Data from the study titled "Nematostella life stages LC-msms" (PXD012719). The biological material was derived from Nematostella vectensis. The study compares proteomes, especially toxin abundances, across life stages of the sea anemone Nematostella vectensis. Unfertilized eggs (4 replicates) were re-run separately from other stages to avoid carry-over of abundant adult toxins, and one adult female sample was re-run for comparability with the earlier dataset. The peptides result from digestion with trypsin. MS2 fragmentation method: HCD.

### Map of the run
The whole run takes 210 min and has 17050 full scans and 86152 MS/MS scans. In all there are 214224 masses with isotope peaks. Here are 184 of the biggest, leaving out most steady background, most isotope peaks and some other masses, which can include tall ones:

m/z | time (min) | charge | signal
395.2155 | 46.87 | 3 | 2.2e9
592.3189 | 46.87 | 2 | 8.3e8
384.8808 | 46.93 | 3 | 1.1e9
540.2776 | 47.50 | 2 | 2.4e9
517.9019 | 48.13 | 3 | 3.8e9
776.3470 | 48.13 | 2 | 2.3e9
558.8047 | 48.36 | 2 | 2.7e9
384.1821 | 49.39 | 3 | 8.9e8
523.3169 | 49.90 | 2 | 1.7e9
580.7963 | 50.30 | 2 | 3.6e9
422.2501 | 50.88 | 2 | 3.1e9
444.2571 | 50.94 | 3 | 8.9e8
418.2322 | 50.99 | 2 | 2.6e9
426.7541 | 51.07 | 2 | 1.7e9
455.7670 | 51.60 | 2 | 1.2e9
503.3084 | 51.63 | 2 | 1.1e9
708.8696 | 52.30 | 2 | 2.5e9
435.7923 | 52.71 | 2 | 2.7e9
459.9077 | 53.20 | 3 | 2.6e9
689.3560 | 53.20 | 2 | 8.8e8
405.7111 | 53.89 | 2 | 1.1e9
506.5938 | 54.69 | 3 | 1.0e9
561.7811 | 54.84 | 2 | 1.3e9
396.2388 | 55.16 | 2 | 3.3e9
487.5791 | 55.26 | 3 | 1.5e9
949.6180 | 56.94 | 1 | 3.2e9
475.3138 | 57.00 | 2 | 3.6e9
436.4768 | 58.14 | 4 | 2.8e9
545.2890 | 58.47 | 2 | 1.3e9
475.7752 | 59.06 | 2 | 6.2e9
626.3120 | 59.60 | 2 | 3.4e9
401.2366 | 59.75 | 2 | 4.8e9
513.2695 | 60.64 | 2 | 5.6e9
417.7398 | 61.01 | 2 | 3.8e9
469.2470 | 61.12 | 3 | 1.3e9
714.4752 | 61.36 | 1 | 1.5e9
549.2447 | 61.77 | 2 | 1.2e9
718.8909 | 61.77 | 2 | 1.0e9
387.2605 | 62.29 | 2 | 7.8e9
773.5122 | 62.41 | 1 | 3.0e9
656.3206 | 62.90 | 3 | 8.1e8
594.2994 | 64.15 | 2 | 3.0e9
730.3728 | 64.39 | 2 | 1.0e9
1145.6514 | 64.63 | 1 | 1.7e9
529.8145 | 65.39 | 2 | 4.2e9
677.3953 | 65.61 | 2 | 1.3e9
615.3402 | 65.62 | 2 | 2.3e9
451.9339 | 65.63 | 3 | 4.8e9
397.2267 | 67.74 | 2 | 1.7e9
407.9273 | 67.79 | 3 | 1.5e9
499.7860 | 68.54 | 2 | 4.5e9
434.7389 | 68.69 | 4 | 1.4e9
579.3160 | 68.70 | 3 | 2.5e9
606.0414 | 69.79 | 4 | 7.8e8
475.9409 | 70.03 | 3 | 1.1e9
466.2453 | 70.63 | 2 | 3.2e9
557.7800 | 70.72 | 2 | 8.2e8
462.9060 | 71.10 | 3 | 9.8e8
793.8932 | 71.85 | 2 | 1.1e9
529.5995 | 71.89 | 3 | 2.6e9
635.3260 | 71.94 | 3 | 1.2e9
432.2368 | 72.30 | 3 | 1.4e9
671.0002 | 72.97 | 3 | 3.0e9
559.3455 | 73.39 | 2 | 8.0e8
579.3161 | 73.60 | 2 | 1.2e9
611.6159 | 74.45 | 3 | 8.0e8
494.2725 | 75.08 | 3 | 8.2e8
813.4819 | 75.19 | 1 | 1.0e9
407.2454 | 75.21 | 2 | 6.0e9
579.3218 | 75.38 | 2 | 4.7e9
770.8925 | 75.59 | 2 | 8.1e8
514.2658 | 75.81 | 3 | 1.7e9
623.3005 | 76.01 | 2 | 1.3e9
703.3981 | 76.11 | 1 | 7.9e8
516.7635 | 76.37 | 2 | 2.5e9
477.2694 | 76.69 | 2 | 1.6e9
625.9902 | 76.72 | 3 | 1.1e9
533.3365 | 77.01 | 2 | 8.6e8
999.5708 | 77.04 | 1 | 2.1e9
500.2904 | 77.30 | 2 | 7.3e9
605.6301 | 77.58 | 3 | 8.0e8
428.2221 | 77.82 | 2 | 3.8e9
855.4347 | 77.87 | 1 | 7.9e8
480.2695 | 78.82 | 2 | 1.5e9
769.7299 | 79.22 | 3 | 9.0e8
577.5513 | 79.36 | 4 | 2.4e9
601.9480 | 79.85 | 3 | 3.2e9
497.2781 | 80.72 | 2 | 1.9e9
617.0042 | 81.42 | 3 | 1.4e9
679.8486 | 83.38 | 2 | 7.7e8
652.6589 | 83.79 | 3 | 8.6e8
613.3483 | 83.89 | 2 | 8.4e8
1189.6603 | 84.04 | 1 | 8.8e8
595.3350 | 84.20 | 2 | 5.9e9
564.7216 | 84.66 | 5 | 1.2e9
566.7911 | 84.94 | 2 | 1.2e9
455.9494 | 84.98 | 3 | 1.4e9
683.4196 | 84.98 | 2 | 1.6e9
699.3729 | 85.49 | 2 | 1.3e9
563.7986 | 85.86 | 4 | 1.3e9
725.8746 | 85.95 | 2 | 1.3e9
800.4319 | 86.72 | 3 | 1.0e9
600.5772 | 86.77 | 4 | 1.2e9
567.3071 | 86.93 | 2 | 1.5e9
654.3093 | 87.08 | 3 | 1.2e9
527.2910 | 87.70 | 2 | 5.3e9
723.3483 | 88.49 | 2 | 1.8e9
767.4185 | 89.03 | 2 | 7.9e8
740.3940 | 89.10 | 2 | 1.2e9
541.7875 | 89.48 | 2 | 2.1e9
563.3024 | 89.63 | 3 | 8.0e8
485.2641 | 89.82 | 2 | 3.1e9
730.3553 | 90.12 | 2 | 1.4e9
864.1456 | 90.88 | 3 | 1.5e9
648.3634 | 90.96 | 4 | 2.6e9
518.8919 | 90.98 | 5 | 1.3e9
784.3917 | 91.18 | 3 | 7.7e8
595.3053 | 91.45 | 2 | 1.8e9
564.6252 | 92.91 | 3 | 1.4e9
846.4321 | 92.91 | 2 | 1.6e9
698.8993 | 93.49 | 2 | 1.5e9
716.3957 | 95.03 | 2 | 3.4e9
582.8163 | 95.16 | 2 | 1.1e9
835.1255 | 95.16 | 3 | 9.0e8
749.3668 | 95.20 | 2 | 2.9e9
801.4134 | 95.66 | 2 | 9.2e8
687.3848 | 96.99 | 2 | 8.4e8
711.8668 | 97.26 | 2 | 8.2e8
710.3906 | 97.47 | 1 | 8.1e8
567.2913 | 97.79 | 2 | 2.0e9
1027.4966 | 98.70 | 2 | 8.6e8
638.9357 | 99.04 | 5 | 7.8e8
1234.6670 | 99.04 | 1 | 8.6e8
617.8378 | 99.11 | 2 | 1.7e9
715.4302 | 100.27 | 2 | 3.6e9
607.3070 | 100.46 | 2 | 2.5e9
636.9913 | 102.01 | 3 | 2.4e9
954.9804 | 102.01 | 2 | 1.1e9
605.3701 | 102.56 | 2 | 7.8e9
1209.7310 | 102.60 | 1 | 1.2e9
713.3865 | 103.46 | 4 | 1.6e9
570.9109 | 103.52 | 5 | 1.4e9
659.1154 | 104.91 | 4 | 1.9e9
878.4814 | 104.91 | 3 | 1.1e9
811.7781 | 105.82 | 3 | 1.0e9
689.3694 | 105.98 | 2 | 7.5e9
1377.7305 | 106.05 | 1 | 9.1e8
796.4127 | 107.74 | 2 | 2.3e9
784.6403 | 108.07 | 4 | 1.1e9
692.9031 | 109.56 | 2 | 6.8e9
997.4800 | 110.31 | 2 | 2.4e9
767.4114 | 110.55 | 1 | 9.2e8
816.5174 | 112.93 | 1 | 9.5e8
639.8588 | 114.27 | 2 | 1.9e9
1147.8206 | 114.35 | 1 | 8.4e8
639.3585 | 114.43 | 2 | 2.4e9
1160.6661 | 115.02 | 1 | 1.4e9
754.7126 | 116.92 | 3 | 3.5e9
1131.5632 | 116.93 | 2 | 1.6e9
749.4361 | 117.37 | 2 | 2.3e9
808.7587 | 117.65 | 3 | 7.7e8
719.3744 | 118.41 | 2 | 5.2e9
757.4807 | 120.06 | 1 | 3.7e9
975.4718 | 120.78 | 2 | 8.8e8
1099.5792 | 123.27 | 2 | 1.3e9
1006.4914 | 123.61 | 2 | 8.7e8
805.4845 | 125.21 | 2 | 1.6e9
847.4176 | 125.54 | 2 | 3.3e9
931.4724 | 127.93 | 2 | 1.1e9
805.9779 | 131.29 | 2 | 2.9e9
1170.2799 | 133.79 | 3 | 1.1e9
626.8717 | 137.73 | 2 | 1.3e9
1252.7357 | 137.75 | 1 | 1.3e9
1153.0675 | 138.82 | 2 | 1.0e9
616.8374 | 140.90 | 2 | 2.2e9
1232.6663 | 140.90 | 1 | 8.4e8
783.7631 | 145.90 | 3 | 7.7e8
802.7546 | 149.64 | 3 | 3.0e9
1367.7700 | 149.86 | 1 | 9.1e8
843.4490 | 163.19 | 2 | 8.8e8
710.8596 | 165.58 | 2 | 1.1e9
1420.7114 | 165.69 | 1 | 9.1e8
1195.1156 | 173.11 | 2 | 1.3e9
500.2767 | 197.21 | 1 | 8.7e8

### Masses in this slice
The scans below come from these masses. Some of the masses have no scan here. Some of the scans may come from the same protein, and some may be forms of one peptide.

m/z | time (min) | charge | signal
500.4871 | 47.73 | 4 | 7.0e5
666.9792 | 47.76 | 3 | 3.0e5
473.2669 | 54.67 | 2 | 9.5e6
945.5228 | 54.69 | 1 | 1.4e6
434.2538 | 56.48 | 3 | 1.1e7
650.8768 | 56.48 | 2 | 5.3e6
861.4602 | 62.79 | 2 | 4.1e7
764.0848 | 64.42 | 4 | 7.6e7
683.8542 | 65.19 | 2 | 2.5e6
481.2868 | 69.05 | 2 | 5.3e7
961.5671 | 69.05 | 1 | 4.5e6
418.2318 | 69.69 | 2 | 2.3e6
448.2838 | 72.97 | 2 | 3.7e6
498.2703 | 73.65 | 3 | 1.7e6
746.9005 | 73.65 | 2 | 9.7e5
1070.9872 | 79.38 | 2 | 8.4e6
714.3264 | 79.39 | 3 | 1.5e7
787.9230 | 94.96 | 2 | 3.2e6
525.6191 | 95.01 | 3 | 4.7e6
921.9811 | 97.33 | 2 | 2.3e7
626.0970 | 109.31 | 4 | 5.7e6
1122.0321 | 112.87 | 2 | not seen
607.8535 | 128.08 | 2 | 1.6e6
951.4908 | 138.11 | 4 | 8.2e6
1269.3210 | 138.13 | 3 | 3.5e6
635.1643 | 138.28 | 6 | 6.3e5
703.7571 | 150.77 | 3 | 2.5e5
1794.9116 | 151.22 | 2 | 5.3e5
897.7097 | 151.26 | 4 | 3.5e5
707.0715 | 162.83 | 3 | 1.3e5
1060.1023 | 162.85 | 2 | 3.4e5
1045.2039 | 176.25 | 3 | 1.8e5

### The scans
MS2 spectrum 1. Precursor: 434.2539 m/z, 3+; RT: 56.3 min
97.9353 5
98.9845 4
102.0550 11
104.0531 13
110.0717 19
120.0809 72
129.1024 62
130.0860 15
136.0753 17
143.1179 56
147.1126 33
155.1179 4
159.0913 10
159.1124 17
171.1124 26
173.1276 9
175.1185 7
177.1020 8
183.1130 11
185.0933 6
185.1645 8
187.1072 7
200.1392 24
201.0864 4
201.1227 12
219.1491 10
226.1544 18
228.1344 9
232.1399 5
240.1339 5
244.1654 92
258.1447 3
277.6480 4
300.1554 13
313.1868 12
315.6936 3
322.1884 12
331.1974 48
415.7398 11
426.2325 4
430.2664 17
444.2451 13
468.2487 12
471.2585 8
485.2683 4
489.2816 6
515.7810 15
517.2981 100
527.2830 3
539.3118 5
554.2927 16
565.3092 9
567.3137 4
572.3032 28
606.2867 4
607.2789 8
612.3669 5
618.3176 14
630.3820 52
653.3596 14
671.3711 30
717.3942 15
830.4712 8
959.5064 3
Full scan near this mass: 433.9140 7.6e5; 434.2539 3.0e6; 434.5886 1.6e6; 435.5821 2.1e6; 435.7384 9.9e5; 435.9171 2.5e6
Interpreted peaks:
* 147.1126 = y1
* 244.1654 = y2
* 331.1974 = y3
* 430.2664 = y4
* 517.2981 = y5
* 630.3820 = y6
* 315.6936 = y6²⁺
* 228.1344 = b2
* 485.2683 = b4
* 572.3032 = b5
* 671.3711 = b6
* 129.1024 = y1-H2O
* 130.0860 = y1-NH3
* 226.1544 = y2-H2O
* 313.1868 = y3-H2O
* 612.3669 = y6-H2O
* 468.2487 = b4-NH3
* 554.2927 = b5-H2O
* 277.6480 = b5-H2O²⁺
* 653.3596 = b6-H2O
* 200.1392 = a2
* 159.1124 = internal SV-CO
* 173.1276 = internal LS-CO
* 183.1130 = internal LS-H2O
* 185.0933 = internal SP
* 187.1072 = internal SV
* 201.1227 = internal LS
* 240.1339 = internal KE-H2O
* 258.1447 = internal KE
* 444.2451 = internal KESV
* 102.0550 = imm(E)
Top hit: NLKESVLSVSPK
Estimated confidence: high
Alternatives: none in contention

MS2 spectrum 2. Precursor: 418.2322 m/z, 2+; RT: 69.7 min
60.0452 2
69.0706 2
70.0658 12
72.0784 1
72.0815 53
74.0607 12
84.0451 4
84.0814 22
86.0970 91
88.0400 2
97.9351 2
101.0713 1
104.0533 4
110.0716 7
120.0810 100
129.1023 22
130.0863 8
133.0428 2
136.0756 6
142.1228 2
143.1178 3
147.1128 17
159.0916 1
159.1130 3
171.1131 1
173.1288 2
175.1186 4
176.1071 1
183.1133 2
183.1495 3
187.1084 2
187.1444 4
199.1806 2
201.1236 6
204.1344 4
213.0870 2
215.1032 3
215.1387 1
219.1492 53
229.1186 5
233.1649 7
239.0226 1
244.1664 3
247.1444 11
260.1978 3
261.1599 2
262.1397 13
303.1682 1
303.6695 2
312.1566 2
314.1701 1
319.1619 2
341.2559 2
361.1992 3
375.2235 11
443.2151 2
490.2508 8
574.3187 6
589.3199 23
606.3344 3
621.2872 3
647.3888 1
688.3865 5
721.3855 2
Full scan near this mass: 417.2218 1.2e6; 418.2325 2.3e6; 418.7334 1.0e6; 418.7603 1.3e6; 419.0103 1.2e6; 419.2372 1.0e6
Interpreted peaks:
* 147.1128 = y1
* 262.1397 = y2
* 375.2235 = y3
* 490.2508 = y4
* 589.3199 = y5
* 688.3865 = y6
* 247.1444 = b2
* 574.3187 = b5
* 129.1023 = y1-H2O
* 130.0863 = y1-NH3
* 219.1492 = a2
* 187.1084 = internal VD-CO
* 201.1236 = internal DI-CO
* 215.1032 = internal VD
* 229.1186 = internal DI
* 314.1701 = internal VVD
* 443.2151 = internal VDID
* 72.0815 = imm(V)
* 84.0814 = imm(K-NH3)
* 86.0970 = imm(L/I)
* 88.0400 = imm(D)
* 120.0810 = imm(F)
Top hit: FVVDIDK
Estimated confidence: high
Alternatives: none in contention

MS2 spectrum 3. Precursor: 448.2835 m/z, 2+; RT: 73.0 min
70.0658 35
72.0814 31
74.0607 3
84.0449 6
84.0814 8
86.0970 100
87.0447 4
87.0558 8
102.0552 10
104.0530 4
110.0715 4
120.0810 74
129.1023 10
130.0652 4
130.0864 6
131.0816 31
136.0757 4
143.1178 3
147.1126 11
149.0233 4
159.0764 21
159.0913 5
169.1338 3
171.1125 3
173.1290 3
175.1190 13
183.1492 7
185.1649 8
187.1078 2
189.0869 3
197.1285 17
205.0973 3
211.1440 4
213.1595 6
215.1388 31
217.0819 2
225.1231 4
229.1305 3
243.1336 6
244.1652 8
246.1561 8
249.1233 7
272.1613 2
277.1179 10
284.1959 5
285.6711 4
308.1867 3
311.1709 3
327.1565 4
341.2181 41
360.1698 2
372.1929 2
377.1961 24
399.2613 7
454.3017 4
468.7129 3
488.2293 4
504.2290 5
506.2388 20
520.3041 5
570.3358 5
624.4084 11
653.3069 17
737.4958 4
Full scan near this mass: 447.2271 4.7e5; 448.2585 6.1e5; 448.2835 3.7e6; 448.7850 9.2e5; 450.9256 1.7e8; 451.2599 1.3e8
Interpreted peaks:
* 147.1126 = y1
* 244.1652 = y2
* 341.2181 = y3
* 454.3017 = y4
* 284.1959 = y5²⁺
* 624.4084 = y6
* 737.4958 = y7
* 159.0764 = b2
* 272.1613 = b3
* 129.1023 = y1-H2O
* 130.0864 = y1-NH3
* 311.1709 = b4-H2O
* 131.0816 = a2
* 70.0658 = imm(P)
* 84.0814 = imm(K-NH3)
* 86.0970 = imm(L/I)
Top hit: SALGLLPPK
Estimated confidence: high
Alternatives: none in contention

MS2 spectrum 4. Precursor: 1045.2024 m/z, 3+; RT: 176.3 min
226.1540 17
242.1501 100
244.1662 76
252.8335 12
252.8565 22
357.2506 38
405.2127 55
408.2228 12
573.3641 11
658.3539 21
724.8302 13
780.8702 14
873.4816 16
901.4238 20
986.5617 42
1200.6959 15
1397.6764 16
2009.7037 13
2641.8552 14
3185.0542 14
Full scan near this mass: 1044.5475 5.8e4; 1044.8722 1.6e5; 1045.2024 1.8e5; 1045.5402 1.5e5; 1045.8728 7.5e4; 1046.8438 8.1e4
Interpreted peaks:
* 244.1662 = y2
* 357.2506 = y3
* 873.4816 = y8
* 986.5617 = y9
* 1200.6959 = y11
* 242.1501 = b2
* 405.2127 = b3
* 658.3539 = b6
* 226.1540 = y2-H2O
Top hit: IQYPGVGDSIDSDINNLMTILNMASLLPK selected as M+1
Estimated confidence: fairly high
Alternatives: none in contention

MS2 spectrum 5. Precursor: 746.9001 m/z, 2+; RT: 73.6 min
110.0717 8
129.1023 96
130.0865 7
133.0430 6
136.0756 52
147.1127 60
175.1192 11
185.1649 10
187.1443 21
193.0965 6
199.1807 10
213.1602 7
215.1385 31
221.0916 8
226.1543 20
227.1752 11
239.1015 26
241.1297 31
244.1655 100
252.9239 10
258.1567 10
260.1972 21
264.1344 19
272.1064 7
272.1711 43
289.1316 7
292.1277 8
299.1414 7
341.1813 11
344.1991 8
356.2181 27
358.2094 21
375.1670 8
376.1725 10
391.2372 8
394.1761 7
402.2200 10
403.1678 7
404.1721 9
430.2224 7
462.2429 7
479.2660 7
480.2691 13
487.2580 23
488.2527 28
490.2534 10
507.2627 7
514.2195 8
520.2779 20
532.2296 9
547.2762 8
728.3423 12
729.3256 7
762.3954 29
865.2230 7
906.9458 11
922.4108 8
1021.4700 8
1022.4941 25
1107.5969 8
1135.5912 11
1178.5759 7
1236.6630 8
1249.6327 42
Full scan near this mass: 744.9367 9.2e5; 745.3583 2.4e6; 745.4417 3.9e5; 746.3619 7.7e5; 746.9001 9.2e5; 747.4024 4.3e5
Interpreted peaks:
* 147.1127 = y1
* 244.1655 = y2
* 358.2094 = y3
* 258.1567 = b2
* 762.3954 = b6
* 430.2224 = b7²⁺
* 1022.4941 = b8
* 1135.5912 = b9
* 1249.6327 = b10
* 129.1023 = y1-H2O
* 130.0865 = y1-NH3
* 226.1543 = y2-H2O
* 341.1813 = y3-NH3
* 241.1297 = b2-NH3
* 1107.5969 = a9
* 488.2527 = internal PYLN
* 136.0756 = imm(Y)
Top hit: TRPFPYPYLNPK
Estimated confidence: high
Alternatives: none in contention

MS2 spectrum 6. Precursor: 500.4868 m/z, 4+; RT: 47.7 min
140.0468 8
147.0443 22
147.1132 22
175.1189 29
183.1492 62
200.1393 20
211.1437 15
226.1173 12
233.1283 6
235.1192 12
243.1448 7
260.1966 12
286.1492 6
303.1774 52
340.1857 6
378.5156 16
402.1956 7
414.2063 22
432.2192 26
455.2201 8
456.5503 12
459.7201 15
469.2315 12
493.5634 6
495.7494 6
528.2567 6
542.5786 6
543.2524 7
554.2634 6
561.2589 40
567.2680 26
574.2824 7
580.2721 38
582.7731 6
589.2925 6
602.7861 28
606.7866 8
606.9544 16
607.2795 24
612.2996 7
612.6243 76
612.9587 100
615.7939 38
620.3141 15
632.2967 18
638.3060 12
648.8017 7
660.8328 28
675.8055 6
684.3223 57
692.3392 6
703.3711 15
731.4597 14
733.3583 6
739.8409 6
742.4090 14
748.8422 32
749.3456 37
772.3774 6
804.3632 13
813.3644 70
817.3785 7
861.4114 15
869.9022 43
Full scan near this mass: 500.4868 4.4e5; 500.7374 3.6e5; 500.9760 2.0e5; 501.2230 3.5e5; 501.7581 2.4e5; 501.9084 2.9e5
Interpreted peaks:
* 175.1189 = y1
* 303.1774 = y2
* 432.2192 = y3
* 561.2589 = y4
* 817.3785 = y7
* 615.7939 = y10²⁺
* 748.8422 = y12²⁺
* 813.3644 = y13²⁺
* 542.5786 = y13³⁺
* 869.9022 = y14²⁺
* 580.2721 = y14³⁺
* 612.6243 = y15³⁺
* 459.7201 = y15⁴⁺
* 632.2967 = b5
* 648.8017 = b10²⁺
* 684.3223 = b11²⁺
* 456.5503 = b11³⁺
* 286.1492 = y2-NH3
* 414.2063 = y3-H2O
* 543.2524 = y4-H2O
* 606.7866 = y10-H2O²⁺
* 607.2795 = y10-NH3²⁺
* 739.8409 = y12-H2O²⁺
* 804.3632 = y13-H2O²⁺
* 582.7731 = b9-H2O²⁺
* 675.8055 = b11-NH3²⁺
* 233.1283 = a2
* 183.1492 = internal PL-CO
* 211.1437 = internal PL
* 340.1857 = internal PLE
* 469.2315 = internal PLEE
* 612.9587 = y15³⁺ 13C
* 749.3456 = y12²⁺ 13C
Top hit: YPLEEHQRENAAEEQR
Estimated confidence: high
Alternatives: none in contention

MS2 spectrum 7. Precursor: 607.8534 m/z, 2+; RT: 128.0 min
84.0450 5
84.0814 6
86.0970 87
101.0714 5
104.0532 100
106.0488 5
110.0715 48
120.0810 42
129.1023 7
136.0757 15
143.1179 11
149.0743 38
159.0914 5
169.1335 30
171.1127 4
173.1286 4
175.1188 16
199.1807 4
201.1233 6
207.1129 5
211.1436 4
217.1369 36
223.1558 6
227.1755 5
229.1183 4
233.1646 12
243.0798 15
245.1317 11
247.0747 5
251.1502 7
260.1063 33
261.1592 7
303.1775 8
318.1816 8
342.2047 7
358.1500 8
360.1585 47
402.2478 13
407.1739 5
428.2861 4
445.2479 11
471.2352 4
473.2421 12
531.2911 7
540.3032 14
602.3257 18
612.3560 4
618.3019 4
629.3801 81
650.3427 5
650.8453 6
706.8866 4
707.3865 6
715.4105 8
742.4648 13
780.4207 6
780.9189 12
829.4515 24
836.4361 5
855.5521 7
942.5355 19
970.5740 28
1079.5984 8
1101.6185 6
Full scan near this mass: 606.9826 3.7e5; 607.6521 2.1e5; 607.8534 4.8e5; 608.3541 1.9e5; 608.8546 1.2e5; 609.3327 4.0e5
Interpreted peaks:
* 175.1188 = y1
* 629.3801 = y5
* 742.4648 = y6
* 855.5521 = y7
* 970.5740 = y8
* 1101.6185 = y9
* 245.1317 = b2
* 360.1585 = b3
* 473.2421 = b4
* 612.3560 = y5-NH3
* 217.1369 = a2
* 445.2479 = a4
* 199.1807 = internal LI-CO
* 201.1233 = internal DL-CO
* 211.1436 = internal IP
* 227.1755 = internal LI
* 229.1183 = internal DL
* 247.0747 = internal MD
* 342.2047 = internal DLI
* 86.0970 = imm(L/I)
* 104.0532 = imm(M)
Top hit: IMDLIPIMLR
Estimated confidence: high
Alternatives: none in contention
Likely co-fragmented peptide: MQFLGYHLNIAEVGAR/3 at m/z 606.98, with b2 260.1063, y3 303.1775, y4 402.2478, b3 407.1739, y5 531.2911, y6 602.3257, y7 715.4105, y8 829.4515, y9 942.5355, y10 1079.5984

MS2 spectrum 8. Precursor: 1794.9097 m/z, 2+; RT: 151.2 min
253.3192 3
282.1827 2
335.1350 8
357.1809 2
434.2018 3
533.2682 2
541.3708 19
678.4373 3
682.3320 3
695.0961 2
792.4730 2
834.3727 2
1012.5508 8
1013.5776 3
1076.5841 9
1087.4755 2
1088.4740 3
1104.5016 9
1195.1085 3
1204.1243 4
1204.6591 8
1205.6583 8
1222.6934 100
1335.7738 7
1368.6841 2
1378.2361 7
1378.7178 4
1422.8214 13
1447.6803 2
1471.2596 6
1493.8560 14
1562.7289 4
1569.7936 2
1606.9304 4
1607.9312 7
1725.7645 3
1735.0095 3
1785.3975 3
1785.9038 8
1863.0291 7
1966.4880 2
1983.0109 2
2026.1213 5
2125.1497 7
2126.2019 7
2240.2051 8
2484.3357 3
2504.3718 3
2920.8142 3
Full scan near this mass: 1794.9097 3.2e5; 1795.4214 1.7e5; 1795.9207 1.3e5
Interpreted peaks:
* 541.3708 = y5
* 678.4373 = y6
* 792.4730 = y7
* 1012.5508 = y9
* 1222.6934 = y11
* 1335.7738 = y12
* 1422.8214 = y13
* 1493.8560 = y14
* 1606.9304 = y15
* 1735.0095 = y16
* 1863.0291 = y17
* 2026.1213 = y18
* 1013.5776 = y18²⁺
* 2125.1497 = y19
* 2240.2051 = y20
* 2484.3357 = y22
* 335.1350 = b3
* 434.2018 = b4
* 533.2682 = b5
* 834.3727 = b8
* 1104.5016 = b11
* 1562.7289 = b15
* 1725.7645 = b16
* 1205.6583 = y11-NH3
* 1087.4755 = b11-NH3
* 1785.3975 = prec-H2O²⁺
* 1785.9038 = prec-NH3²⁺
* 282.1827 = internal PAL
* 682.3320 = internal PLGYNH
* 1088.4740 = b11-NH3 13C
* 1607.9312 = y15 13C
Top hit: GNYVVDADGNVMLDVYQQIASIPLGYNHPALLK selected as M+1
Estimated confidence: fairly high
Alternatives: none in contention

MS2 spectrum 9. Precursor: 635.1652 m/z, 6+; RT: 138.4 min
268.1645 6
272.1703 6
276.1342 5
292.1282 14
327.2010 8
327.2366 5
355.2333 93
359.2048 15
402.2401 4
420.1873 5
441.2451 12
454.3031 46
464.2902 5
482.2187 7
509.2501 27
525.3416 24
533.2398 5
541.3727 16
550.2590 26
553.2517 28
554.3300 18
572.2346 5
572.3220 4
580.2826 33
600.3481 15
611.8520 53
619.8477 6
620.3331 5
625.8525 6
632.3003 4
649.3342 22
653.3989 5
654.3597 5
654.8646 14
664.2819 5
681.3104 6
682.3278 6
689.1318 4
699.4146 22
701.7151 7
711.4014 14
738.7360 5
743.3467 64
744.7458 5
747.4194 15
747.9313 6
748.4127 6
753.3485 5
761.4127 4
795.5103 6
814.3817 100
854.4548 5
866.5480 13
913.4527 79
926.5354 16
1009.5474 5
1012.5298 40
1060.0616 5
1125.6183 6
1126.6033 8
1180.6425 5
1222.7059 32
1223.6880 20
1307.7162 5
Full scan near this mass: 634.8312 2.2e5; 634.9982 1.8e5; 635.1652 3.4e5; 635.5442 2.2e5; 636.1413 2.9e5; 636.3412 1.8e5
Interpreted peaks:
* 541.3727 = y5
* 1222.7059 = y11
* 611.8520 = y11²⁺
* 747.4194 = y14²⁺
* 550.2590 = b5
* 649.3342 = b6
* 748.4127 = b7
* 533.2398 = b5-NH3
* 632.3003 = b6-NH3
Top hit: SKGNYVVDADGNVMLDVYQQIASIPLGYNHPALLK selected as M+3
Estimated confidence: low
Alternatives: none in contention

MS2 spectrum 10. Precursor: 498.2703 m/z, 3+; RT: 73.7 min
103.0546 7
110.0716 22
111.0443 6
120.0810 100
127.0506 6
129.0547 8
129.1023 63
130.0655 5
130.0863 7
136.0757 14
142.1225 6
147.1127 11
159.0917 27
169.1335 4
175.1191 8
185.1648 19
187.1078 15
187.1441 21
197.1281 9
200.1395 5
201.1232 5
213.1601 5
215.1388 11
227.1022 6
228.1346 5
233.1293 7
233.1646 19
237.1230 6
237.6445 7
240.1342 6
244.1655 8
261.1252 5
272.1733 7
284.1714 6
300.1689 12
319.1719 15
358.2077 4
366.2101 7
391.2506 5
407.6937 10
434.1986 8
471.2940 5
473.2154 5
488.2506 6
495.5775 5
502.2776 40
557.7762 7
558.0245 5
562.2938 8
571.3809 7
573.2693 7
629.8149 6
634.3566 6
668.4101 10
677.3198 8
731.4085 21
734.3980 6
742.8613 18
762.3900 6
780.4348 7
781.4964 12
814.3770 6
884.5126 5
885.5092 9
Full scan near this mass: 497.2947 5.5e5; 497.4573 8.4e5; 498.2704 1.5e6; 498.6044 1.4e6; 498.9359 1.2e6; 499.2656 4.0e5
Same neutral mass as scan 5, at another charge and at about the same time. The peaks in common include scan 5's b6, y1, y2 and y3.
Interpreted peaks:
* 147.1127 = y1
* 244.1655 = y2
* 358.2077 = y3
* 471.2940 = y4
* 634.3566 = y5
* 731.4085 = y6
* 366.2101 = y6²⁺
* 502.2776 = b4
* 300.1689 = b5²⁺
* 762.3900 = b6
* 129.1023 = y1-H2O
* 130.0863 = y1-NH3
* 734.3980 = a6
* 488.2506 = internal PYLN
* 120.0810 = imm(F)
* 136.0757 = imm(Y)
Top hit: TRPFPYPYLNPK
Estimated confidence: high
Alternatives: none in contention
Likely co-fragmented peptide: FLGDWEKKPELSLMHDKDSGR/5 at m/z 498.45, with y1 175.1191, y3 319.1719, y4 434.1986, y5 562.2938, y6 677.3198, y7 814.3770

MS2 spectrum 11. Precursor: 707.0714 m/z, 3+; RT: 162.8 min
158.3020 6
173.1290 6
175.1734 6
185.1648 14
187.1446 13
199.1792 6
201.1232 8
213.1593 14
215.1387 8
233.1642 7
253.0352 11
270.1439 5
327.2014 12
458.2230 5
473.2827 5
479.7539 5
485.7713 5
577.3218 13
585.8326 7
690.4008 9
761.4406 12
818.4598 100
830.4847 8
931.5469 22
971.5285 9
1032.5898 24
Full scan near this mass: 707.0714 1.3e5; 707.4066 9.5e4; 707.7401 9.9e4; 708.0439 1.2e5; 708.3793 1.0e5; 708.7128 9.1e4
Interpreted peaks:
* 577.3218 = y5
* 690.4008 = y6
* 761.4406 = y7
* 818.4598 = y8
* 931.5469 = y9
* 1032.5898 = y10
* 213.1593 = b2
* 327.2014 = b3
* 830.4847 = b8
* 971.5285 = b10-NH3
* 185.1648 = a2
* 173.1290 = internal VT-CO
* 187.1446 = internal TL-CO
* 201.1232 = internal VT
* 215.1387 = internal TL
Top hit: LVNYGGLLASVTLGAISEITK
Estimated confidence: fairly high
Alternatives: none in contention

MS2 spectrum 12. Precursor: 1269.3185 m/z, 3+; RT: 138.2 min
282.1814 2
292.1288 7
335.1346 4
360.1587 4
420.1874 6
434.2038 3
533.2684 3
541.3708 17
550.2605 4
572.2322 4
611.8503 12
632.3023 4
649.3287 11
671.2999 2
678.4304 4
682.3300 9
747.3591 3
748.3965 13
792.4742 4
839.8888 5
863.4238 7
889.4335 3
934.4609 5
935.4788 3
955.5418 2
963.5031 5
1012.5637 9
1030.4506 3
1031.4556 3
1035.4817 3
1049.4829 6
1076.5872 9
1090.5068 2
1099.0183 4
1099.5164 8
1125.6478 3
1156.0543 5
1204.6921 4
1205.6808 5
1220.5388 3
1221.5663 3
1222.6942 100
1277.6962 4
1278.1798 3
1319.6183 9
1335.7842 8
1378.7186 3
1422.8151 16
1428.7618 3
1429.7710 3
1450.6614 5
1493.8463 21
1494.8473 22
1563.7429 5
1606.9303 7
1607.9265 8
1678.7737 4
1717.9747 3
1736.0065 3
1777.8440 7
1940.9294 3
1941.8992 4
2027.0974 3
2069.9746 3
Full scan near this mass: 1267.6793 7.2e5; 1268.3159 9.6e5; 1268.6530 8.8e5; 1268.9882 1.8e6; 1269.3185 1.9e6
Interpreted peaks:
* 541.3708 = y5
* 678.4304 = y6
* 792.4742 = y7
* 955.5418 = y8
* 1012.5637 = y9
* 1125.6478 = y10
* 1222.6942 = y11
* 611.8503 = y11²⁺
* 1335.7842 = y12
* 1422.8151 = y13
* 1493.8463 = y14
* 1606.9303 = y15
* 2027.0974 = y18
* 550.2605 = b5
* 649.3287 = b6
* 748.3965 = b7
* 863.4238 = b8
* 934.4609 = b9
* 1049.4829 = b10
* 1220.5388 = b12
* 1319.6183 = b13
* 1450.6614 = b14
* 1563.7429 = b15
* 1678.7737 = b16
* 839.8888 = b16²⁺
* 1777.8440 = b17
* 889.4335 = b17²⁺
* 1940.9294 = b18
* 2069.9746 = b19
* 1035.4817 = b19²⁺
* 1099.5164 = b20²⁺
* 1156.0543 = b21²⁺
* 1205.6808 = y11-NH3
* 1717.9747 = y16-NH3
* 632.3023 = b6-NH3
* 1090.5068 = b20-H2O²⁺
* 282.1814 = internal PAL
* 335.1346 = internal GNY
* 360.1587 = internal MLD
* 434.2038 = internal GNYV
* 682.3300 = internal PLGYNH
* 1494.8473 = y14 13C
* 1607.9265 = y15 13C
Top hit: SKGNYVVDADGNVMLDVYQ[+0.9840]QIASIPLGYNHPALLK selected as M+2
Estimated confidence: medium
Alternatives: SKGNYVVDADGNVMLDVYQQ[+0.9840]IASIPLGYNHPALLK selected as M+2, very low; SKGNYVVDADGNVMLDVYQQIASIPLGYNHPALLK selected as M+3, very low

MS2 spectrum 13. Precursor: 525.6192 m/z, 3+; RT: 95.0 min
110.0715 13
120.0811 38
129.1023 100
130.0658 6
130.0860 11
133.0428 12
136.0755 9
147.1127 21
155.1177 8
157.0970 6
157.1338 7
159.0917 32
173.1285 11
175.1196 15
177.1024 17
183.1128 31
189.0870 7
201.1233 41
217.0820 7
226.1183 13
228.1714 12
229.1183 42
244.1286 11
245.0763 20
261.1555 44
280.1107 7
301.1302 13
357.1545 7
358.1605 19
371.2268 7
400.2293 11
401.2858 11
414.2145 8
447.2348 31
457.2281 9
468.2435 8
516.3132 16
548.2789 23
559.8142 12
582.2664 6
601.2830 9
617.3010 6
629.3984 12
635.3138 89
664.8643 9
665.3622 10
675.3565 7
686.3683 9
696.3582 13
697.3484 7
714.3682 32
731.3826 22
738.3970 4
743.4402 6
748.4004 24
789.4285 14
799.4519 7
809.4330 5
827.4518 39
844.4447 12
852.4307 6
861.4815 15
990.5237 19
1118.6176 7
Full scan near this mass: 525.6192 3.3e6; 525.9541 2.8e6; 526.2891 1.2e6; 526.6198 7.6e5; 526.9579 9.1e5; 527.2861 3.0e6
Interpreted peaks:
* 147.1127 = y1
* 261.1555 = y2
* 447.2348 = y3
* 548.2789 = y4
* 635.3138 = y5
* 748.4004 = y6
* 861.4815 = y7
* 990.5237 = y8
* 1118.6176 = y9
* 559.8142 = y9²⁺
* 731.3826 = y12²⁺
* 229.1183 = b2
* 358.1605 = b3
* 457.2281 = b4
* 714.3682 = b6
* 827.4518 = b7
* 129.1023 = y1-H2O
* 130.0860 = y1-NH3
* 244.1286 = y2-NH3
* 617.3010 = y5-H2O
* 664.8643 = y11-H2O²⁺
* 665.3622 = y11-NH3²⁺
* 696.3582 = b6-H2O
* 809.4330 = b7-H2O
* 201.1233 = a2
* 686.3683 = a6
* 799.4519 = a7
* 189.0870 = internal ST
* 217.0820 = internal DE-CO
* 228.1714 = internal VK
* 245.0763 = internal DE
* 301.1302 = internal WN
* 371.2268 = internal KEI
* 159.0917 = imm(W)
Top hit: LDEVKEIISTWNK
Estimated confidence: high
Alternatives: none in contention

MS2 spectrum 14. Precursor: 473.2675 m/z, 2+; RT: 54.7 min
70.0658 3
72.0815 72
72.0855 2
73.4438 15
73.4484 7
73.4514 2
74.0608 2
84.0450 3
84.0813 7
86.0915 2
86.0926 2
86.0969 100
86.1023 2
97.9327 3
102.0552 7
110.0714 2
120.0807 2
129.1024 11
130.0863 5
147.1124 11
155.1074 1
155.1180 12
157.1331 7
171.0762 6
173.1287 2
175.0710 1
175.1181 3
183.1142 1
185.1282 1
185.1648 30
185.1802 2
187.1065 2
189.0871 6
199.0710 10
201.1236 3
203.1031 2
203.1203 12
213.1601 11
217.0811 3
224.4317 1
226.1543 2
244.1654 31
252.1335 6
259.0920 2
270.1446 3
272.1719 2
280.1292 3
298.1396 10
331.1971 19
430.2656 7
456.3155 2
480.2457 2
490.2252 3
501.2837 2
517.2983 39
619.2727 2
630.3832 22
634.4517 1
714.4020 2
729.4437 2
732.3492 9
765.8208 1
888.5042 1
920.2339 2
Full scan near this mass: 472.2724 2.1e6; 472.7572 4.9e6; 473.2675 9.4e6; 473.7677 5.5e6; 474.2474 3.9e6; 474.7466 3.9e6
Relative to scan 1, this peptide measures about 355.22 Da lighter. The peaks in common include that scan's y1, y2, y3, y4, y5 and y6. Moved by the same mass: scan 1's b5 to 217.0811 (b2 here).
Interpreted peaks:
* 147.1124 = y1
* 244.1654 = y2
* 331.1971 = y3
* 430.2656 = y4
* 517.2983 = y5
* 630.3832 = y6
* 729.4437 = y7
* 217.0811 = b2
* 129.1024 = y1-H2O
* 130.0863 = y1-NH3
* 226.1543 = y2-H2O
* 199.0710 = b2-H2O
* 298.1396 = b3-H2O
* 102.0552 = a1
* 189.0871 = a2
* 173.1287 = internal LS-CO
* 183.1142 = internal LS-H2O
* 185.1648 = internal VL-CO
* 187.1065 = internal SV
* 201.1236 = internal LS
* 213.1601 = internal VL
* 70.0658 = imm(P)
* 72.0815 = imm(V)
* 84.0450 = imm(E-H2O)
* 84.0813 = imm(K-NH3)
* 86.0969 = imm(L/I)
Top hit: ESVLSVSPK
Estimated confidence: high
Alternatives: none in contention

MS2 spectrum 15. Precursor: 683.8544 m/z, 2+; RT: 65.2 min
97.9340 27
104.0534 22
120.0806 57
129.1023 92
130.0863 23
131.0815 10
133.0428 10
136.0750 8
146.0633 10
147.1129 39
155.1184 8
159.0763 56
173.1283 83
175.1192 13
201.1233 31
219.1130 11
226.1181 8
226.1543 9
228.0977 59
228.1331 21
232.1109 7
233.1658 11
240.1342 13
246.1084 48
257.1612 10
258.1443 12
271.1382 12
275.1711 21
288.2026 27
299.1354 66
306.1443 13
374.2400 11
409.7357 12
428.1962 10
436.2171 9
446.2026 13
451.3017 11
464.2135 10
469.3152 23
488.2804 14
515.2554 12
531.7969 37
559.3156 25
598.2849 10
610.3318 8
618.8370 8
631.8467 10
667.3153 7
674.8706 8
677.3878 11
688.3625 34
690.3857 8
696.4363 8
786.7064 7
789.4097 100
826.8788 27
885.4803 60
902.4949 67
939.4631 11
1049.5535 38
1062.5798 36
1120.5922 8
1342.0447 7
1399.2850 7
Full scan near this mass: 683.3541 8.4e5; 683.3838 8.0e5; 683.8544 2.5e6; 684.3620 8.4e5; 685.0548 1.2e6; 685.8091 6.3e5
Interpreted peaks:
* 147.1129 = y1
* 275.1711 = y2
* 374.2400 = y3
* 488.2804 = y4
* 559.3156 = y5
* 688.3625 = y6
* 789.4097 = y7
* 902.4949 = y8
* 1049.5535 = y9
* 1120.5922 = y10
* 159.0763 = b2
* 246.1084 = b3
* 464.2135 = b5
* 129.1023 = y1-H2O
* 130.0863 = y1-NH3
* 257.1612 = y2-H2O
* 258.1443 = y2-NH3
* 228.0977 = b3-H2O
* 299.1354 = b4-H2O
* 446.2026 = b5-H2O
* 131.0815 = a2
* 436.2171 = a5
* 219.1130 = internal AF
* 228.1331 = internal VQ
* 306.1443 = internal SAF
* 120.0806 = imm(F)
Top hit: TGSAFLTEANVQK selected as M+1
Estimated confidence: high
Alternatives: none in contention

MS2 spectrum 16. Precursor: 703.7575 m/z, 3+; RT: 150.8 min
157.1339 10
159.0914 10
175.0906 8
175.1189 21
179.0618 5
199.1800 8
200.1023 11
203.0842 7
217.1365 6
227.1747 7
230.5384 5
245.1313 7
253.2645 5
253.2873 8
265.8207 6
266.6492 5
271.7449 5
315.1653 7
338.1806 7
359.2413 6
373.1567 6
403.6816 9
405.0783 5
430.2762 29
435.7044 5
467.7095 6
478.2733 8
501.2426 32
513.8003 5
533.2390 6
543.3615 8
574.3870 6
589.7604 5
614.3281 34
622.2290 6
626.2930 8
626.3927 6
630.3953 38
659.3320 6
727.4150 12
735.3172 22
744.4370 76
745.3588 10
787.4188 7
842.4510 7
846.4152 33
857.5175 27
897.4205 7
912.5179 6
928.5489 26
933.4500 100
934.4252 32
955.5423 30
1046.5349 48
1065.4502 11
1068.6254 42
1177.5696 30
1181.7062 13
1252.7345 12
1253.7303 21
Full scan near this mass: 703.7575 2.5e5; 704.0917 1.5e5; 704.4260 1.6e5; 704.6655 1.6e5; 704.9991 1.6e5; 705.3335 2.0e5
Interpreted peaks:
* 175.1189 = y1
* 359.2413 = y3
* 430.2762 = y4
* 543.3615 = y5
* 630.3953 = y6
* 744.4370 = y7
* 857.5175 = y8
* 928.5489 = y9
* 227.1747 = b2
* 955.5423 = b8
* 478.2733 = b8²⁺
* 1068.6254 = b9
* 1181.7062 = b10
* 1252.7345 = b11
* 727.4150 = y7-NH3
* 199.1800 = a2
* 315.1653 = internal INS
Top hit: LLAPHFLYLLAINSLALAR
Estimated confidence: high
Alternatives: none in contention
Likely co-fragmented peptide: AMSC[+57.0215]TAIAQMLSTMLYYR/3 at m/z 704.33, with b2 203.0842, y2 338.1806, y3 501.2426, y4 614.3281, b6 622.2290, b7 735.3172, y6 846.4152, y7 933.4500, y8 1046.5349, b10 1065.4502, y9 1177.5696

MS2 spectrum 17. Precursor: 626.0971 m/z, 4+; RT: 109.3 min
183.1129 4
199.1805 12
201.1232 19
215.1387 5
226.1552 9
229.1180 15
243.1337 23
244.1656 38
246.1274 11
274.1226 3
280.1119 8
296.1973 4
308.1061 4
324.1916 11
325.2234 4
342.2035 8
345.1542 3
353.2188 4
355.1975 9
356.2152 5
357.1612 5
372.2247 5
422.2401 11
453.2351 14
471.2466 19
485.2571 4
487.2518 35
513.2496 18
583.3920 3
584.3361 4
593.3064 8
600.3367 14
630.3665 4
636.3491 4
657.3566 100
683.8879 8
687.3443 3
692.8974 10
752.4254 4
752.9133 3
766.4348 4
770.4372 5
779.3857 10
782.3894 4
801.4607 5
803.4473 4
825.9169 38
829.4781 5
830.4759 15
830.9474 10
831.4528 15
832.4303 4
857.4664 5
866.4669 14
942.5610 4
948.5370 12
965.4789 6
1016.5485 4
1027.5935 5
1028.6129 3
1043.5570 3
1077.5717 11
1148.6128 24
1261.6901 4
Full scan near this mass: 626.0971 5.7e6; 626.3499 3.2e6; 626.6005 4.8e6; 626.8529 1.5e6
Interpreted peaks:
* 244.1656 = y2
* 372.2247 = y3
* 487.2518 = y4
* 600.3367 = y5
* 657.3566 = y6
* 770.4372 = y7
* 229.1180 = b2
* 342.2035 = b3
* 471.2466 = b4
* 584.3361 = b5
* 636.3491 = b11²⁺
* 692.8974 = b12²⁺
* 766.4348 = b13²⁺
* 830.9474 = b14²⁺
* 866.4669 = b15²⁺
* 226.1552 = y2-H2O
* 355.1975 = y3-NH3
* 752.4254 = y7-H2O
* 324.1916 = b3-H2O
* 453.2351 = b4-H2O
* 1027.5935 = b9-H2O
* 683.8879 = b12-H2O²⁺
* 857.4664 = b15-H2O²⁺
* 201.1232 = a2
* 215.1387 = internal IE-CO
* 243.1337 = internal IE
* 325.2234 = internal PVK
* 831.4528 = b14²⁺ 13C
Top hit: EVIELPVKHPELFEALGIDQPK
Estimated confidence: high
Alternatives: none in contention

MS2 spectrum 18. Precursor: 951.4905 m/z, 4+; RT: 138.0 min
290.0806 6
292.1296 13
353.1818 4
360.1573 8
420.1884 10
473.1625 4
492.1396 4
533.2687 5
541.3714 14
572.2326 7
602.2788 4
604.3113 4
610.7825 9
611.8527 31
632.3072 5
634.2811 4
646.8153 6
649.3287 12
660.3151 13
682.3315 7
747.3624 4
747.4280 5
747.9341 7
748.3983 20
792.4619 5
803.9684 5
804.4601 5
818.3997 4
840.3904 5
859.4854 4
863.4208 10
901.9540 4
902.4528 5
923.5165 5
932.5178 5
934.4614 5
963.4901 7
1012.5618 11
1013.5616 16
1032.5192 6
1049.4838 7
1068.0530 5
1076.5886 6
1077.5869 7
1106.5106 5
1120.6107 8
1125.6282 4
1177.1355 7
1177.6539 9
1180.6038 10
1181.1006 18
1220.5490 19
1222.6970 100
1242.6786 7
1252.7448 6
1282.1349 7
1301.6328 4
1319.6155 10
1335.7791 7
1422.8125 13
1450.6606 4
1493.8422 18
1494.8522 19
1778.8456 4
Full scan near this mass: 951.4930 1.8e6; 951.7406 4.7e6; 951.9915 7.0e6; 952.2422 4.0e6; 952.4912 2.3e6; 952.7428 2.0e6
Interpreted peaks:
* 541.3714 = y5
* 792.4619 = y7
* 1012.5618 = y9
* 1125.6282 = y10
* 1222.6970 = y11
* 611.8527 = y11²⁺
* 1335.7791 = y12
* 1422.8125 = y13
* 1493.8422 = y14
* 747.4280 = y14²⁺
* 803.9684 = y15²⁺
* 1013.5616 = y18²⁺
* 1120.6107 = y20²⁺
* 1177.1355 = y21²⁺
* 1242.6786 = y22²⁺
* 649.3287 = b6
* 748.3983 = b7
* 863.4208 = b8
* 934.4614 = b9
* 1049.4838 = b10
* 1106.5106 = b11
* 1220.5490 = b12
* 610.7825 = b12²⁺
* 1319.6155 = b13
* 660.3151 = b13²⁺
* 1450.6606 = b14
* 859.4854 = y16-NH3²⁺
* 923.5165 = y17-NH3²⁺
* 632.3072 = b6-NH3
* 602.2788 = b12-NH3²⁺
* 1301.6328 = b13-H2O
* 1282.1349 = b24-H2O²⁺
* 292.1296 = internal YQ
* 360.1573 = internal MLD
* 420.1884 = internal YQQ
* 533.2687 = internal YQQI
* 682.3315 = internal PLGYNH
* 747.9341 = y14²⁺ 13C
* 1494.8522 = y14 13C
Top hit: SKGNYVVDADGNVMLDVYQQIASIPLGYNHPALLK
Estimated confidence: high
Alternatives: none in contention

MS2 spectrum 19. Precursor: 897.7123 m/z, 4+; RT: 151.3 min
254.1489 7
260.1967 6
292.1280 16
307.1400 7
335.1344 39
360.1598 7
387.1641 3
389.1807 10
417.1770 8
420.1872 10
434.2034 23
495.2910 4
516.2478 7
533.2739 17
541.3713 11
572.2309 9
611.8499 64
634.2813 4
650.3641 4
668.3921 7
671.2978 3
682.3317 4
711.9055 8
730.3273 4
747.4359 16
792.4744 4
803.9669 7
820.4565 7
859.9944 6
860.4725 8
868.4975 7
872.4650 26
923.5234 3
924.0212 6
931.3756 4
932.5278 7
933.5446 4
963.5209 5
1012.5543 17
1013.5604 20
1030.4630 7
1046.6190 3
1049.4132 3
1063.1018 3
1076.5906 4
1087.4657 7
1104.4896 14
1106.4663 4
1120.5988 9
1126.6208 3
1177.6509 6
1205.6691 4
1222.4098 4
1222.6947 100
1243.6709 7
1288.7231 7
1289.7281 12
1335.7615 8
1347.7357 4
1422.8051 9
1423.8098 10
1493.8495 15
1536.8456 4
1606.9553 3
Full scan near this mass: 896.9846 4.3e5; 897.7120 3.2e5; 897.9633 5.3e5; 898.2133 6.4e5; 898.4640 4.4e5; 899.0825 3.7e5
Compared with scan 18, the neutral mass is about 215.11 Da lighter. Shared peaks include scan 18's y11²⁺, y12, y13, y14, y14²⁺, y15²⁺, y18²⁺ and y20²⁺. Shifted by that mass: scan 18's b7 to 533.2739 (b5 here), b13 to 1104.4896 (b11 here).
Interpreted peaks:
* 260.1967 = y2
* 541.3713 = y5
* 792.4744 = y7
* 1012.5543 = y9
* 1222.6947 = y11
* 611.8499 = y11²⁺
* 1335.7615 = y12
* 668.3921 = y12²⁺
* 1422.8051 = y13
* 711.9055 = y13²⁺
* 1493.8495 = y14
* 747.4359 = y14²⁺
* 803.9669 = y15²⁺
* 1013.5604 = y18²⁺
* 1063.1018 = y19²⁺
* 1120.5988 = y20²⁺
* 335.1344 = b3
* 434.2034 = b4
* 533.2739 = b5
* 1104.4896 = b11
* 1205.6691 = y11-NH3
* 923.5234 = y17-NH3²⁺
* 417.1770 = b4-NH3
* 516.2478 = b5-NH3
* 1087.4657 = b11-NH3
* 307.1400 = a3
* 292.1280 = internal YQ
* 360.1598 = internal MLD
* 420.1872 = internal YQQ
* 682.3317 = internal PLGYNH
* 924.0212 = y17-NH3²⁺ 13C
* 1423.8098 = y13 13C
Top hit: GNYVVDADGNVMLDVYQQIASIPLGYNHPALLK
Estimated confidence: high
Alternatives: none in contention

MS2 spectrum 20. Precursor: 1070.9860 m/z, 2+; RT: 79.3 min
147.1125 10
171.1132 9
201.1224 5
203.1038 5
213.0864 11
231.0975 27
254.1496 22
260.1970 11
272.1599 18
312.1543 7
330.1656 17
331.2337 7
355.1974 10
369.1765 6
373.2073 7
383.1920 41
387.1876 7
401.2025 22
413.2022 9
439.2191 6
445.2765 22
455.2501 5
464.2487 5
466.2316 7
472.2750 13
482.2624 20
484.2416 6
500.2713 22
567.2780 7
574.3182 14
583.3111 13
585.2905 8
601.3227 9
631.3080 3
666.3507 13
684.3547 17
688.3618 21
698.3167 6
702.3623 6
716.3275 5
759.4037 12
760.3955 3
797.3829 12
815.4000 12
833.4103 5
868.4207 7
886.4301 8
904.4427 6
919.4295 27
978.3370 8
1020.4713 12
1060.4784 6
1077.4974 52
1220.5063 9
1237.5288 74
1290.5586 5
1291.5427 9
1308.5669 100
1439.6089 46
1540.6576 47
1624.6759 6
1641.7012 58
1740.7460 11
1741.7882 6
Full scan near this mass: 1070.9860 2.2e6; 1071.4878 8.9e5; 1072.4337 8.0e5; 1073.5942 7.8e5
Interpreted peaks:
* 147.1125 = y1
* 260.1970 = y2
* 331.2337 = y3
* 445.2765 = y4
* 574.3182 = y5
* 688.3618 = y6
* 759.4037 = y7
* 919.4295 = y8
* 1020.4713 = y9
* 1077.4974 = y10
* 1237.5288 = y11
* 1308.5669 = y12
* 1439.6089 = y13
* 1540.6576 = y14
* 1641.7012 = y15
* 171.1132 = b2
* 272.1599 = b3
* 401.2025 = b4
* 500.2713 = b5
* 601.3227 = b6
* 702.3623 = b7
* 833.4103 = b8
* 904.4427 = b9
* 1060.4784 = y10-NH3
* 1220.5063 = y11-NH3
* 1290.5586 = y12-H2O
* 1291.5427 = y12-NH3
* 1624.6759 = y15-NH3
* 254.1496 = b3-H2O
* 383.1920 = b4-H2O
* 482.2624 = b5-H2O
* 583.3111 = b6-H2O
* 684.3547 = b7-H2O
* 815.4000 = b8-H2O
* 886.4301 = b9-H2O
* 373.2073 = a4
* 472.2750 = a5
* 201.1224 = internal VT
* 203.1038 = internal TT
* 213.0864 = internal TE-H2O
* 231.0975 = internal TE
* 312.1543 = internal TEV-H2O
* 330.1656 = internal TEV
Top hit: GLTEVTTMAC[+57.0215]GTC[+57.0215]ANENAIK
Estimated confidence: high
Alternatives: none in contention

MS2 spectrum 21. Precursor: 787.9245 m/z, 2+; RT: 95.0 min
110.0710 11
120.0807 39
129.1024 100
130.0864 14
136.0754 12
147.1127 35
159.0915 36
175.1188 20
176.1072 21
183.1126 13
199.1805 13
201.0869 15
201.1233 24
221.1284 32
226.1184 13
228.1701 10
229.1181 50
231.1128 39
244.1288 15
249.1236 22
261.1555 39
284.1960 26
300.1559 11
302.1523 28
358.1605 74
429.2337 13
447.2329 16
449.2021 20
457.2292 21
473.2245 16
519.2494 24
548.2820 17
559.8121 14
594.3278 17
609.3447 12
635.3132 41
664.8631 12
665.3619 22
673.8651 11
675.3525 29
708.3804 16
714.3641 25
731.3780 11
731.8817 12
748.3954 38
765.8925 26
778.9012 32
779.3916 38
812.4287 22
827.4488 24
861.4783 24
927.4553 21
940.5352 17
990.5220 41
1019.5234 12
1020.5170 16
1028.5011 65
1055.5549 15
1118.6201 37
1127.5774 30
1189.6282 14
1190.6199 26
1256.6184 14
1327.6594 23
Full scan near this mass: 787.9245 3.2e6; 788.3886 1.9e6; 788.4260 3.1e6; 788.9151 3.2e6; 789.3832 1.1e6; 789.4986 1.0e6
The same neutral mass as scan 13, in a different charge state and at about the same time. Recurring here: scan 13's y4, y5, y6, y7, y8, y9, y9²⁺ and y12²⁺.
Interpreted peaks:
* 147.1127 = y1
* 261.1555 = y2
* 447.2329 = y3
* 548.2820 = y4
* 635.3132 = y5
* 748.3954 = y6
* 861.4783 = y7
* 990.5220 = y8
* 1118.6201 = y9
* 559.8121 = y9²⁺
* 609.3447 = y10²⁺
* 673.8651 = y11²⁺
* 731.3780 = y12²⁺
* 229.1181 = b2
* 358.1605 = b3
* 457.2292 = b4
* 714.3641 = b6
* 827.4488 = b7
* 940.5352 = b8
* 129.1024 = y1-H2O
* 130.0864 = y1-NH3
* 244.1288 = y2-NH3
* 664.8631 = y11-H2O²⁺
* 665.3619 = y11-NH3²⁺
* 201.1233 = a2
* 429.2337 = a4
* 228.1701 = internal VK
* 159.0915 = imm(W)
* 731.8817 = y12²⁺ 13C
Top hit: LDEVKEIISTWNK
Estimated confidence: high
Alternatives: none in contention

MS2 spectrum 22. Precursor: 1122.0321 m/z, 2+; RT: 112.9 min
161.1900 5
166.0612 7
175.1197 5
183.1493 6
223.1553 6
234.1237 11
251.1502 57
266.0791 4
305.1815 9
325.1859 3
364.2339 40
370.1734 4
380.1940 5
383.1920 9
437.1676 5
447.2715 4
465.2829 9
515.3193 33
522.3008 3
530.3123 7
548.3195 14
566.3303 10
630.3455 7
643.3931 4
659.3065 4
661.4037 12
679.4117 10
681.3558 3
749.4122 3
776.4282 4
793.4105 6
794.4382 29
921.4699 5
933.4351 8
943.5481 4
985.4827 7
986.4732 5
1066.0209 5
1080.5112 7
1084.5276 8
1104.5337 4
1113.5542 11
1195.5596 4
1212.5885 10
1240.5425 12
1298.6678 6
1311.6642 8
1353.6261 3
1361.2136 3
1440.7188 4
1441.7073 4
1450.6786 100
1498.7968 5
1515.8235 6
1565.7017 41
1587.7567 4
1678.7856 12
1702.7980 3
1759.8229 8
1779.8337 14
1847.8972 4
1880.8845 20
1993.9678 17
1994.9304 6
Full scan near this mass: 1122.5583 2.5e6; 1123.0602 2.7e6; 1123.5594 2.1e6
Interpreted peaks:
* 305.1815 = y3
* 515.3193 = y5
* 630.3455 = y6
* 793.4105 = y7
* 921.4699 = y8
* 1084.5276 = y9
* 1212.5885 = y10
* 1311.6642 = y11
* 1440.7188 = y12
* 1587.7567 = y13
* 1702.7980 = y14
* 1759.8229 = y15
* 985.4827 = y17²⁺
* 370.1734 = b4
* 1994.9304 = b18
* 1195.5596 = y10-NH3
Top hit: GTNPLGDFEVQYQYDPIGTK selected as M+1
Estimated confidence: fairly high
Alternatives: GTN[+0.9840]PLGDFEVQYQYDPIGTK, very low

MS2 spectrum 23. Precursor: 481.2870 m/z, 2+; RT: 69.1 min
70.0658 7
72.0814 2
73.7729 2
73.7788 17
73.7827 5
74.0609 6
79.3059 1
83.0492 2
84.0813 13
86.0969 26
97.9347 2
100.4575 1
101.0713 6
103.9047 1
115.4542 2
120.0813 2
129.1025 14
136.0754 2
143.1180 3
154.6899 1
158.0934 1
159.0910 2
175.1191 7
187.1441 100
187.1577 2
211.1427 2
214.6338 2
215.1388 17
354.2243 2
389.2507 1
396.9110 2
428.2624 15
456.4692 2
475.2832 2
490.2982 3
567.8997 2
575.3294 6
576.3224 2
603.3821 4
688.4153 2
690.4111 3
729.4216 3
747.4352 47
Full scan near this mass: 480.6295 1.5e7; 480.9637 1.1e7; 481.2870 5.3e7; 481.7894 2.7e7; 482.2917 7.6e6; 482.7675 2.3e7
Interpreted peaks:
* 175.1191 = y1
* 389.2507 = y3
* 490.2982 = y4
* 603.3821 = y5
* 690.4111 = y6
* 747.4352 = y7
* 215.1388 = b2
* 158.0934 = y1-NH3
* 729.4216 = y7-H2O
* 74.0609 = a1
* 187.1441 = a2
* 86.0969 = imm(L/I)
Top hit: TLGSLTLTR
Estimated confidence: high
Alternatives: none in contention

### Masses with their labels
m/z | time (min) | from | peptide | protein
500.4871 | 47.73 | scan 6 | YPLEEHQRENAAEEQR | (S)-3-amino-2-methylpropionate transaminase (A7SPT6)
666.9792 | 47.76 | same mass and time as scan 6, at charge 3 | YPLEEHQRENAAEEQR | (S)-3-amino-2-methylpropionate transaminase (A7SPT6)
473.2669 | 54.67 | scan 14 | ESVLSVSPK | (S)-3-amino-2-methylpropionate transaminase (A7SPT6)
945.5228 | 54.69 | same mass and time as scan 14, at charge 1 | ESVLSVSPK | (S)-3-amino-2-methylpropionate transaminase (A7SPT6)
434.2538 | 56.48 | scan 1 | NLKESVLSVSPK | (S)-3-amino-2-methylpropionate transaminase (A7SPT6)
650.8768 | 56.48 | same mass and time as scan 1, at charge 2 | NLKESVLSVSPK | (S)-3-amino-2-methylpropionate transaminase (A7SPT6)
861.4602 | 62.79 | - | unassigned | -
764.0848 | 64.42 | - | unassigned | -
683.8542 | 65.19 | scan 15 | TGSAFLTEANVQK selected as M+1 | ABC1 atypical kinase-like domain-containing protein (A7S9I4)
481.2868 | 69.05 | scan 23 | TLGSLTLTR | (S)-3-amino-2-methylpropionate transaminase (A7SPT6)
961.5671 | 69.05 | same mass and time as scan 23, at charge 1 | TLGSLTLTR | (S)-3-amino-2-methylpropionate transaminase (A7SPT6)
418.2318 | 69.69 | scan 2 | FVVDIDK | 26S proteasome regulatory subunit 8 (A7RGH4)
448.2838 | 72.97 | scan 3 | SALGLLPPK | (S)-3-amino-2-methylpropionate transaminase (A7SPT6)
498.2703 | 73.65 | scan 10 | TRPFPYPYLNPK | Arachidonate 5-lipoxygenase (A7S1H7)
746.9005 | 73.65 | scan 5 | TRPFPYPYLNPK | Arachidonate 5-lipoxygenase (A7S1H7)
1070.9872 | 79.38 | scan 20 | GLTEVTTMAC[+57.0215]GTC[+57.0215]ANENAIK | (S)-3-amino-2-methylpropionate transaminase (A7SPT6)
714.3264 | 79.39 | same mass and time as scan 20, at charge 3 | GLTEVTTMAC[+57.0215]GTC[+57.0215]ANENAIK | (S)-3-amino-2-methylpropionate transaminase (A7SPT6)
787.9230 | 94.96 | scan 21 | LDEVKEIISTWNK | (S)-3-amino-2-methylpropionate transaminase (A7SPT6)
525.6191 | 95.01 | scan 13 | LDEVKEIISTWNK | (S)-3-amino-2-methylpropionate transaminase (A7SPT6)
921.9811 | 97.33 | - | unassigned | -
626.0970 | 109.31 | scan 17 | EVIELPVKHPELFEALGIDQPK | 26S proteasome regulatory subunit 8 (A7RGH4)
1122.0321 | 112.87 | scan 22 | GTNPLGDFEVQYQYDPIGTK selected as M+1 | Arachidonate 5-lipoxygenase (A7S1H7)
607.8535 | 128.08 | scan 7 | IMDLIPIMLR | ABC1 atypical kinase-like domain-containing protein (A7S9I4)
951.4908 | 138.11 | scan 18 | SKGNYVVDADGNVMLDVYQQIASIPLGYNHPALLK | (S)-3-amino-2-methylpropionate transaminase (A7SPT6)
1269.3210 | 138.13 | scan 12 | SKGNYVVDADGNVMLDVYQ[+0.9840]QIASIPLGYNHPALLK selected as M+2 (uncertain) | (S)-3-amino-2-methylpropionate transaminase (A7SPT6)
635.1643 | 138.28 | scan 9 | SKGNYVVDADGNVMLDVYQQIASIPLGYNHPALLK selected as M+3 (uncertain) | (S)-3-amino-2-methylpropionate transaminase (A7SPT6), if the peptide is right
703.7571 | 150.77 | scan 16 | LLAPHFLYLLAINSLALAR | Arachidonate 5-lipoxygenase (A7S1H7)
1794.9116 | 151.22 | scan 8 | GNYVVDADGNVMLDVYQQIASIPLGYNHPALLK selected as M+1 | (S)-3-amino-2-methylpropionate transaminase (A7SPT6)
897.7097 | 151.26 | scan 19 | GNYVVDADGNVMLDVYQQIASIPLGYNHPALLK | (S)-3-amino-2-methylpropionate transaminase (A7SPT6)
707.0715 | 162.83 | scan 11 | LVNYGGLLASVTLGAISEITK | ABC1 atypical kinase-like domain-containing protein (A7S9I4)
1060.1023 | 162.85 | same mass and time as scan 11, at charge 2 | LVNYGGLLASVTLGAISEITK | ABC1 atypical kinase-like domain-containing protein (A7S9I4)
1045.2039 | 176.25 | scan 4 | IQYPGVGDSIDSDINNLMTILNMASLLPK selected as M+1 | ABC1 atypical kinase-like domain-containing protein (A7S9I4)

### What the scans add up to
- Scans 1, 3, 6, 8, 12, 13, 14, 18, 19, 20, 21 and 23: 9 peptides of (S)-3-amino-2-methylpropionate transaminase (NEMVEDRAFT_v1g227385, A7SPT6). These scans cover residues 35-69, 84-92, 97-128, 176-184, 208-223 and 225-237 of its 463 residues. Scan 9 may belong here too.
- Scans 2 and 17: 2 peptides of 26S proteasome regulatory subunit 8 (NEMVEDRAFT_v1g196829, A7RGH4). These scans cover residues 87-93 and 155-176 of its 398 residues.
- Scans 4, 7, 11 and 15: 4 peptides of ABC1 atypical kinase-like domain-containing protein (NEMVEDRAFT_v1g110027, A7S9I4). These scans cover residues 19-39, 54-66, 163-191 and 391-400 of its 446 residues.
- Scans 5, 10, 16 and 22: 3 peptides of Arachidonate 5-lipoxygenase (NEMVEDRAFT_v1g229180, A7S1H7). These scans cover residues 373-391, 548-567 and 589-600 of its 608 residues.